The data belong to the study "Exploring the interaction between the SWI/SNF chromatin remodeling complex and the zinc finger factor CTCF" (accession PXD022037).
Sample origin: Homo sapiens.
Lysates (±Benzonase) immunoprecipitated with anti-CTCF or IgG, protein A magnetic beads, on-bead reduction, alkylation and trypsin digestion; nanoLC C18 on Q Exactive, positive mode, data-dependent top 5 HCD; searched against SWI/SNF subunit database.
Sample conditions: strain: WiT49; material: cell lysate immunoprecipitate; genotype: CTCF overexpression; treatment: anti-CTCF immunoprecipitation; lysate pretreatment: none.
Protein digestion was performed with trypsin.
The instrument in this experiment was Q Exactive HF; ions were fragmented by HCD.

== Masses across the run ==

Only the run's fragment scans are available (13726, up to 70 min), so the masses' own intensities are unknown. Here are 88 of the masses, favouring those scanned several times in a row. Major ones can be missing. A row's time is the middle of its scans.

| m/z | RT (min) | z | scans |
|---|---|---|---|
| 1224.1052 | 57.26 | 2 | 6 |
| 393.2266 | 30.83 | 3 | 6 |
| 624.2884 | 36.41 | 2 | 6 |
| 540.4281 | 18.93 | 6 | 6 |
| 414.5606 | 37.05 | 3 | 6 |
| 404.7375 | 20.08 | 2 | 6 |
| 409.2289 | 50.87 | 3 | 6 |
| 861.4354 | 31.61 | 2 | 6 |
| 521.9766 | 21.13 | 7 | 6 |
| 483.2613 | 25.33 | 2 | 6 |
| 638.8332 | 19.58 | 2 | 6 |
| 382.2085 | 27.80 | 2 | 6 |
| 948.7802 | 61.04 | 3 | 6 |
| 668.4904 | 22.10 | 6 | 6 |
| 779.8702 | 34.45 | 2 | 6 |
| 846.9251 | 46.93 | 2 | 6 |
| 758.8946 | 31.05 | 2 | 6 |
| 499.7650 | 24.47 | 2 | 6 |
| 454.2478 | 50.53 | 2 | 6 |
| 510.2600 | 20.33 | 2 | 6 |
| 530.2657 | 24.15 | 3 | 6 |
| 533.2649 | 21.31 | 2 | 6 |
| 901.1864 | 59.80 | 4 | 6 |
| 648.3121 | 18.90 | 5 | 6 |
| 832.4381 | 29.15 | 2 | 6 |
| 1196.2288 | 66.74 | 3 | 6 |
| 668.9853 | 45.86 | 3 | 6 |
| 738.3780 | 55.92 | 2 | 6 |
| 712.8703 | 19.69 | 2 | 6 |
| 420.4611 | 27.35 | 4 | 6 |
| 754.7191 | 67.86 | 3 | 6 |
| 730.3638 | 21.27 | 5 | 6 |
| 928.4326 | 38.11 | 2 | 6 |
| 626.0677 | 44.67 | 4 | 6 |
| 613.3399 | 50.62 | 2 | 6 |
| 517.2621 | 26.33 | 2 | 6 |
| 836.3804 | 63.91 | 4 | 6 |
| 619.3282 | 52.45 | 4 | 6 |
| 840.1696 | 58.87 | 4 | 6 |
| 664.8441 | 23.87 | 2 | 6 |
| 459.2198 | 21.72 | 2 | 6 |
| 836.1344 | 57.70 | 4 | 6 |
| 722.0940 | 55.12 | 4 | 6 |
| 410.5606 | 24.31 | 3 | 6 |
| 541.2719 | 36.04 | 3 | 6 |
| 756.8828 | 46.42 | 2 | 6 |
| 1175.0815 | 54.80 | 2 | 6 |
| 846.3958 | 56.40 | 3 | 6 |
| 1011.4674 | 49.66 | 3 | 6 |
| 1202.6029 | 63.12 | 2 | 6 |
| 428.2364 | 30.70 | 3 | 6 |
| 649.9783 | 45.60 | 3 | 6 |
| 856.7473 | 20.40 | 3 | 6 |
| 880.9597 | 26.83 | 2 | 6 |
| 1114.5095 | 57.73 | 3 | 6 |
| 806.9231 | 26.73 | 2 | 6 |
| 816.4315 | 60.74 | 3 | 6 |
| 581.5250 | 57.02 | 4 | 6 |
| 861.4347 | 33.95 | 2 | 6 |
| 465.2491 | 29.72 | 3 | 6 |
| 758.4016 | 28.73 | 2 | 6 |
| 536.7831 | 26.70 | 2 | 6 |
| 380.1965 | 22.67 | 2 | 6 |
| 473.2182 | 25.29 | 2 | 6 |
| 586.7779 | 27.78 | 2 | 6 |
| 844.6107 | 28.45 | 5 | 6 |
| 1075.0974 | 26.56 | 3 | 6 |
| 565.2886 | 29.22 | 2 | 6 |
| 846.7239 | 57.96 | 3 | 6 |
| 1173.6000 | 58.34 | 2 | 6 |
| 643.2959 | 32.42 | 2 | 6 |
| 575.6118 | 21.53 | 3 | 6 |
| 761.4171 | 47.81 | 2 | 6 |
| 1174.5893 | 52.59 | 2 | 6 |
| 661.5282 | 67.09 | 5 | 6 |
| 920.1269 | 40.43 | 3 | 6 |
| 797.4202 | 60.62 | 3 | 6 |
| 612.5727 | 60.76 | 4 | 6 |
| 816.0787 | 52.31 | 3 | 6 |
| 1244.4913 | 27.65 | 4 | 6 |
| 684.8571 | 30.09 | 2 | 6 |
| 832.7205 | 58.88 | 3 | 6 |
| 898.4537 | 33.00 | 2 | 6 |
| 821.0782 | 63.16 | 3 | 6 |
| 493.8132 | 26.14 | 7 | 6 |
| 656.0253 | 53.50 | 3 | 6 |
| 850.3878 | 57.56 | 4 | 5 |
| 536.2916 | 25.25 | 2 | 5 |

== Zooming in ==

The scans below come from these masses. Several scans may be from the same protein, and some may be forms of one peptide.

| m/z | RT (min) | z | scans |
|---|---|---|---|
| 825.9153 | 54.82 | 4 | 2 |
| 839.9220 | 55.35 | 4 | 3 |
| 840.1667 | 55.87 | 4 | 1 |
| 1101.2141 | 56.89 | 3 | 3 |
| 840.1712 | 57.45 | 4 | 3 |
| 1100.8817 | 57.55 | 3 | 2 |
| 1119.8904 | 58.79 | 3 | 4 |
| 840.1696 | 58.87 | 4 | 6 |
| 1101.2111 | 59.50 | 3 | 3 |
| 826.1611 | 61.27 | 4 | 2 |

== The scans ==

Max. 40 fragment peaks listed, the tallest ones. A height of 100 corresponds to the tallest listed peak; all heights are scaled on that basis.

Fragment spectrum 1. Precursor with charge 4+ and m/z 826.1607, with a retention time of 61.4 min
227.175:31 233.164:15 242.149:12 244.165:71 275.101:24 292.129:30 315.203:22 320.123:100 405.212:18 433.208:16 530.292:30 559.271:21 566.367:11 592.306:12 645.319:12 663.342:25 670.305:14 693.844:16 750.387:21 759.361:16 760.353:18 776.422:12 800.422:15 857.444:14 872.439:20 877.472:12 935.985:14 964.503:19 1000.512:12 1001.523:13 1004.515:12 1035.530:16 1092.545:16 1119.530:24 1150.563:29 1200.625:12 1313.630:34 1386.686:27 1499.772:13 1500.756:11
Rank 1: N[+0.9840]GFIQSLKDDPSQSANVLGEAQKLN[+0.9840]DSQAPK [55%]; alternatively N[+0.9840]GFIQSLKDDPSQSANVLGEAQ[+0.9840]KLNDSQAPK [35%]
Positional isomers that this scan does not fully resolve.
From: Immunoglobulin G-binding protein A (spa, P38507, Staphylococcus aureus), a common contaminant
Fragment annotation (best match): 242.149 -> int IQ | 244.165 -> y2 | 292.129 -> a3 | 315.203 -> y3 | 320.123 -> b3 | 405.212 -> a4 | 433.208 -> b4 | 530.292 -> y5 | 592.306 -> y11-NH3^2 | 645.319 -> y6 | 693.844 -> y13^2 | 750.387 -> y14^2 | 760.353 -> y7 | 872.439 -> b8-NH3 | 935.985 -> y18^2 | 1001.523 -> y9 | 1004.515 -> b9 | 1119.530 -> b10 | 1200.625 -> y11 | 1386.686 -> y13 | 1499.772 -> y14

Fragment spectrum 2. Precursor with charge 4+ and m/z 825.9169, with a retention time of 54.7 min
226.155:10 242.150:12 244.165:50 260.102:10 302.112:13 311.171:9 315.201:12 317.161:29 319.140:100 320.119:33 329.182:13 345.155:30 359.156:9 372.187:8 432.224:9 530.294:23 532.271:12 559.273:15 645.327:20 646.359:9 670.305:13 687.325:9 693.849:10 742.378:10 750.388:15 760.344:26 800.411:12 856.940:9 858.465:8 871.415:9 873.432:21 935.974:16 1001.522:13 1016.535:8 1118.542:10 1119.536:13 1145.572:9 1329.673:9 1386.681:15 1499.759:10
Rank 1: NGFIQSLKDDPSQSANVLGEAQKLN[+0.9840]DSQAPK [98%]
From: Immunoglobulin G-binding protein A (spa, P38507, Staphylococcus aureus), a common contaminant
Fragment annotation: 226.155 -> y2-H2O | 242.150 -> int IQ | 244.165 -> y2 | 302.112 -> b3-NH3 | 311.171 -> int IQS-H2O | 315.201 -> y3 | 319.140 -> b3 | 329.182 -> int IQS | 359.156 -> int KDD | 372.187 -> int SANV | 432.224 -> b4 | 530.294 -> y5 | 645.327 -> y6 | 693.849 -> y13^2 | 742.378 -> b7-H2O | 750.388 -> y14^2 | 760.344 -> y7 | 856.940 -> y16^2 | 873.432 -> y8 | 935.974 -> y18^2 | 1001.522 -> y9 | 1118.542 -> b10 | 1119.536 -> b10 13C | 1329.673 -> y12 | 1386.681 -> y13 | 1499.759 -> y14

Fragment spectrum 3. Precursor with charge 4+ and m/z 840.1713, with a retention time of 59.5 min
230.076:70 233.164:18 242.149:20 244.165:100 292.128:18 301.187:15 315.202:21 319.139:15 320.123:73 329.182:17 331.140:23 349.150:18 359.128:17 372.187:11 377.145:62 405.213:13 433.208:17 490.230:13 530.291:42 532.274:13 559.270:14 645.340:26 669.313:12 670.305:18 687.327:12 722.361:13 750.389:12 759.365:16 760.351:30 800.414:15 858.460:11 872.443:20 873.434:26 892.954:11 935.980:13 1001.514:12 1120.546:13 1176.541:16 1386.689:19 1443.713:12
Rank 1: NGFIQSLKDDPSQSANVLGEAQK[+58.0055]LNDSQAPK [25%]; alternatively [+58.0055]-NGFIQSLKDDPSQSANVLGEAQKLNDSQAPK [10%]
Positional isomers that this scan does not fully resolve.
From: Immunoglobulin G-binding protein A (spa, P38507, Staphylococcus aureus), a common contaminant, if the peptide is right
Fragment annotation (best match): 244.165 -> y2 | 315.202 -> y3 | 319.139 -> b3 | 329.182 -> int IQS | 372.187 -> int SANV | 530.291 -> y5 | 722.361 -> y13^2 | 759.365 -> y7 | 872.443 -> y8 | 1120.546 -> y21^2 | 1386.689 -> y12 | 1443.713 -> y13

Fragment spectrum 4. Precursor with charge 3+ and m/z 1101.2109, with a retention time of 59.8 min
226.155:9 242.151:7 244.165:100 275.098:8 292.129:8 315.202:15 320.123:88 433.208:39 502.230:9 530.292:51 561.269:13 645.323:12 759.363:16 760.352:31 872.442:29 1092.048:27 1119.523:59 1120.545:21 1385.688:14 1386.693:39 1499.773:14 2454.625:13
Compared with scan 2, this peptide measures about 0.97 Da heavier. Shared peaks include scan 2's y2, y3, y5, y6, y13 and y14. Shifted by that mass: that scan's b4 to 433.208, b10 to 1119.523.
Rank 1: N[+0.9840]GFIQSLKDDPSQSANVLGEAQ[+0.9840]KLNDSQAPK [70%]; alternatively N[+0.9840]GFIQSLKDDPSQSANVLGEAQKLN[+0.9840]DSQAPK [10%]; alternatively N[+0.9840]GFIQSLKDDPSQSAN[+0.9840]VLGEAQKLNDSQAPK [5%]
Positional isomers that this scan does not fully resolve.
From: Immunoglobulin G-binding protein A (spa, P38507, Staphylococcus aureus), a common contaminant
Fragment annotation (best match): 226.155 -> y2-H2O | 242.151 -> int IQ | 244.165 -> y2 | 292.129 -> a3 | 315.202 -> y3 | 320.123 -> b3 | 433.208 -> b4 | 530.292 -> y5 | 561.269 -> b5 | 645.323 -> y6 | 759.363 -> y7 | 872.442 -> y8 | 1092.048 -> y21^2 | 1119.523 -> b10 | 1386.693 -> y13 | 1499.773 -> y14

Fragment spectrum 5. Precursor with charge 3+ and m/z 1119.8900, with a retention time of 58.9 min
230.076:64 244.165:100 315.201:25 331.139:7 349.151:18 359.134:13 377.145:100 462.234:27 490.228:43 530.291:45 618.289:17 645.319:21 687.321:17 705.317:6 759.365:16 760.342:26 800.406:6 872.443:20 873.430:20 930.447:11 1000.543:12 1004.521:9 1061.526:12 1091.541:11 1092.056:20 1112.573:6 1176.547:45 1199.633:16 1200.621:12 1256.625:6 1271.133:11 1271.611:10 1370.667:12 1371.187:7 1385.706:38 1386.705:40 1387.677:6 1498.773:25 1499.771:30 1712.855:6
Rank 1: no reliable match

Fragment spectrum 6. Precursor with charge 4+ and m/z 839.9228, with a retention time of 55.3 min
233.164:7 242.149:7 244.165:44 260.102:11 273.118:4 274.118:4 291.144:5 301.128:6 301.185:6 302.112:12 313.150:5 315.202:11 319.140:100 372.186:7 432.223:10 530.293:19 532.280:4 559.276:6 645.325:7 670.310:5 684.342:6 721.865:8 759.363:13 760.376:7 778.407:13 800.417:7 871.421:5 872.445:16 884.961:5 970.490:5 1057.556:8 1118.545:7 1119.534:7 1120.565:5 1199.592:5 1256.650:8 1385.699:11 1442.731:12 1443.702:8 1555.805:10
Relative to scan 2, this peptide measures about 56.02 Da heavier. Shared peaks include scan 2's b3, b4, b10, y2, y3, y5 and y6. Shifted by that mass, divided by the ion's charge: that scan's y9 to 1057.556, y12 to 1385.699, y13 to 1442.731, y13^2 to 721.865, y14 to 1555.805.
Rank 1: NGFIQSLKDDPSQSANVLGEAQK[+57.0215]LNDSQAPK [90%]
From: Immunoglobulin G-binding protein A (spa, P38507, Staphylococcus aureus), a common contaminant
Fragment annotation: 242.149 -> int IQ | 244.165 -> y2 | 273.118 -> int SAN | 291.144 -> a3 | 301.128 -> b3-H2O | 302.112 -> b3-NH3 | 313.150 -> int PSQ | 315.202 -> y3 | 319.140 -> b3 | 372.186 -> int SANV | 432.223 -> b4 | 530.293 -> y5 | 645.325 -> y6 | 684.342 -> y12-H2O^2 | 721.865 -> y13^2 | 759.363 -> y7 | 778.407 -> y14^2 | 872.445 -> y8 | 884.961 -> y16^2 | 1057.556 -> y9 | 1118.545 -> b10 | 1256.650 -> y11 | 1385.699 -> y12 | 1442.731 -> y13 | 1555.805 -> y14

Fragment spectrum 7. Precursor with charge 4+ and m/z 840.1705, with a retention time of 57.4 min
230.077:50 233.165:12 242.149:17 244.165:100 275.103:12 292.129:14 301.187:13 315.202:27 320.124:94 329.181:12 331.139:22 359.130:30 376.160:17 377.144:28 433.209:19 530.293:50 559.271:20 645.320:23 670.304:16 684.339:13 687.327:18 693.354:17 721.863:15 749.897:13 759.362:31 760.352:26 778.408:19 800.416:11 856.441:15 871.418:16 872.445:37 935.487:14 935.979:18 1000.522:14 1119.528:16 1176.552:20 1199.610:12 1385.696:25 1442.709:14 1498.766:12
Rank 1: unassigned

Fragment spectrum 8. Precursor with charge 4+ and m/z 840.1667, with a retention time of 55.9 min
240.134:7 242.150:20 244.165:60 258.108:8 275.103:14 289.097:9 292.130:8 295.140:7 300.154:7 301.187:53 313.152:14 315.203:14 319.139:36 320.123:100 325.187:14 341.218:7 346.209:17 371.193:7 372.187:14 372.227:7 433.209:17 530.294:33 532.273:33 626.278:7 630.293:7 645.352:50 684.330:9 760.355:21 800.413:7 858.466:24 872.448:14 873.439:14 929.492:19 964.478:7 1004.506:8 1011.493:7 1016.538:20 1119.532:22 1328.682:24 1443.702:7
Rank 1: NGFIQSLKDDPSQSANVLGEAQK[+58.0055]LNDSQAPK [30%]
From: Immunoglobulin G-binding protein A (spa, P38507, Staphylococcus aureus), a common contaminant, if the peptide is right
Fragment annotation: 244.165 -> y2 | 258.108 -> int GEA | 295.140 -> int PSQ-H2O | 300.154 -> int LGE | 313.152 -> int PSQ | 315.203 -> y3 | 319.139 -> b3 | 371.193 -> int LGEA | 372.187 -> int SANV | 530.294 -> y5 | 630.293 -> b6-NH3 | 872.448 -> y8 | 964.478 -> y18^2 | 1443.702 -> y13

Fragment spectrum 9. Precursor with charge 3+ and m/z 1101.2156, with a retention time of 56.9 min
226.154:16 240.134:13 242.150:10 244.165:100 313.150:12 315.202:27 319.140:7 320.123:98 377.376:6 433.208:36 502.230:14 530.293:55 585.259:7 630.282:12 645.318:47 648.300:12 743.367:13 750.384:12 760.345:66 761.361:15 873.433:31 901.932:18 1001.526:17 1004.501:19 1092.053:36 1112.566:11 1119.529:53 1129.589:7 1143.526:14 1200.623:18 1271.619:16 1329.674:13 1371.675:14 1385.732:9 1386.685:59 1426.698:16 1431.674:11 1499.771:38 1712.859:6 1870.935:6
Compared with scan 2, the neutral mass is about 0.99 Da heavier. Recurring here: scan 2's y6, y7, y8, y9, y12, y13, y14 and y14^2. Moved by the same mass: scan 2's b3 to 320.123, b4 to 433.208, b10 to 1119.529.
Rank 1: N[+0.9840]GFIQSLKDDPSQSANVLGEAQKLN[+0.9840]DSQAPK [98%]
From: Immunoglobulin G-binding protein A (spa, P38507, Staphylococcus aureus), a common contaminant
Fragment annotation: 226.154 -> y2-H2O | 242.150 -> int IQ | 244.165 -> y2 | 313.150 -> int PSQ | 315.202 -> y3 | 320.123 -> b3 | 433.208 -> b4 | 530.293 -> y5 | 585.259 -> int PSQSAN | 630.282 -> b6-H2O | 645.318 -> y6 | 648.300 -> b6 | 743.367 -> b7-H2O | 750.384 -> y14^2 | 760.345 -> y7 | 873.433 -> y8 | 901.932 -> b17^2 | 1001.526 -> y9 | 1004.501 -> b9 | 1092.053 -> y21^2 | 1112.566 -> y10-NH3 | 1119.529 -> b10 | 1129.589 -> y10 | 1200.623 -> y11 | 1329.674 -> y12 | 1386.685 -> y13 | 1426.698 -> y27-NH3^2 | 1431.674 -> b13 | 1499.771 -> y14 | 1870.935 -> y18

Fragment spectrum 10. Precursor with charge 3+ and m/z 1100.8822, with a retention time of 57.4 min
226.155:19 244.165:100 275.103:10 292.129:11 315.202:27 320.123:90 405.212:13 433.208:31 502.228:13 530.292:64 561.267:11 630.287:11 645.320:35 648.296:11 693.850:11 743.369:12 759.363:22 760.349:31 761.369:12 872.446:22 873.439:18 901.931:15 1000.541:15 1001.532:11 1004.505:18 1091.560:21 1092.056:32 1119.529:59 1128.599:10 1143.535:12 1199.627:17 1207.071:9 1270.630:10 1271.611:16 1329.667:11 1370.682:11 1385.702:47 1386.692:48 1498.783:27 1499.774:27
The same neutral mass as scan 2, at another charge, but 3 min later. A modification may sit on another residue here, which would move the fragments between the two sites. The peaks in common include that scan's y2, y3, y5 and y6.
Rank 1: N[+0.9840]GFIQSLKDDPSQSANVLGEAQKLNDSQAPK [98%]
From: Immunoglobulin G-binding protein A (spa, P38507, Staphylococcus aureus), a common contaminant
Fragment annotation: 226.155 -> y2-H2O | 244.165 -> y2 | 292.129 -> a3 | 315.202 -> y3 | 320.123 -> b3 | 405.212 -> a4 | 433.208 -> b4 | 530.292 -> y5 | 561.267 -> b5 | 630.287 -> b6-H2O | 645.320 -> y6 | 648.296 -> b6 | 743.369 -> b7-H2O | 759.363 -> y7 | 872.446 -> y8 | 901.931 -> b17^2 | 1000.541 -> y9 | 1004.505 -> b9 | 1091.560 -> y21^2 | 1092.056 -> y21^2 13C | 1119.529 -> b10 | 1128.599 -> y10 | 1199.627 -> y11 | 1270.630 -> y24^2 | 1370.682 -> y26^2 | 1385.702 -> y13 | 1498.783 -> y14 | 1499.774 -> y14 13C

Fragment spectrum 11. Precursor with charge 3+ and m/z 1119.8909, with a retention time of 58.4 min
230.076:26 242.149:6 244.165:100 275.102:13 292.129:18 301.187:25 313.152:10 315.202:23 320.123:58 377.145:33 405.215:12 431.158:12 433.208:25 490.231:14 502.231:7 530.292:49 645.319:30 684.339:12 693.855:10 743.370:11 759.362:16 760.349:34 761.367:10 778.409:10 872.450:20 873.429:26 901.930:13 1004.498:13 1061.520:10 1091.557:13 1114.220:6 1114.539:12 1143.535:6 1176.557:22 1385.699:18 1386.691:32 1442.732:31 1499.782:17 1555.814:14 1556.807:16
Rank 1: unknown

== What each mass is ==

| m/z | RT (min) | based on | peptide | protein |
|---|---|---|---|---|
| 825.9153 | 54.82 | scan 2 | NGFIQSLKDDPSQSANVLGEAQKLN[+0.9840]DSQAPK | spa of Staphylococcus aureus, a contaminant |
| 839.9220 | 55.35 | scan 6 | NGFIQSLKDDPSQSANVLGEAQK[+57.0215]LNDSQAPK | spa of Staphylococcus aureus, a contaminant |
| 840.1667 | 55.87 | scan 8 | NGFIQSLKDDPSQSANVLGEAQK[+58.0055]LNDSQAPK (only a guess) | spa of Staphylococcus aureus, a contaminant, if the peptide is right |
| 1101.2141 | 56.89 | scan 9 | N[+0.9840]GFIQSLKDDPSQSANVLGEAQKLN[+0.9840]DSQAPK | spa of Staphylococcus aureus, a contaminant |
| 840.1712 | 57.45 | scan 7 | unassigned | - |
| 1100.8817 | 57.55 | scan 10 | N[+0.9840]GFIQSLKDDPSQSANVLGEAQKLNDSQAPK | spa of Staphylococcus aureus, a contaminant |
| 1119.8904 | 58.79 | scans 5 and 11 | unassigned | - |
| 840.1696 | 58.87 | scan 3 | NGFIQSLKDDPSQSANVLGEAQK[+58.0055]LNDSQAPK (only a guess) | spa of Staphylococcus aureus, a contaminant, if the peptide is right |
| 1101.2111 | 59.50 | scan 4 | N[+0.9840]GFIQSLKDDPSQSANVLGEAQ[+0.9840]KLNDSQAPK (site uncertain) | spa of Staphylococcus aureus, a contaminant |
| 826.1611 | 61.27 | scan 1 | N[+0.9840]GFIQSLKDDPSQSANVLGEAQKLN[+0.9840]DSQAPK (site uncertain) | spa of Staphylococcus aureus, a contaminant |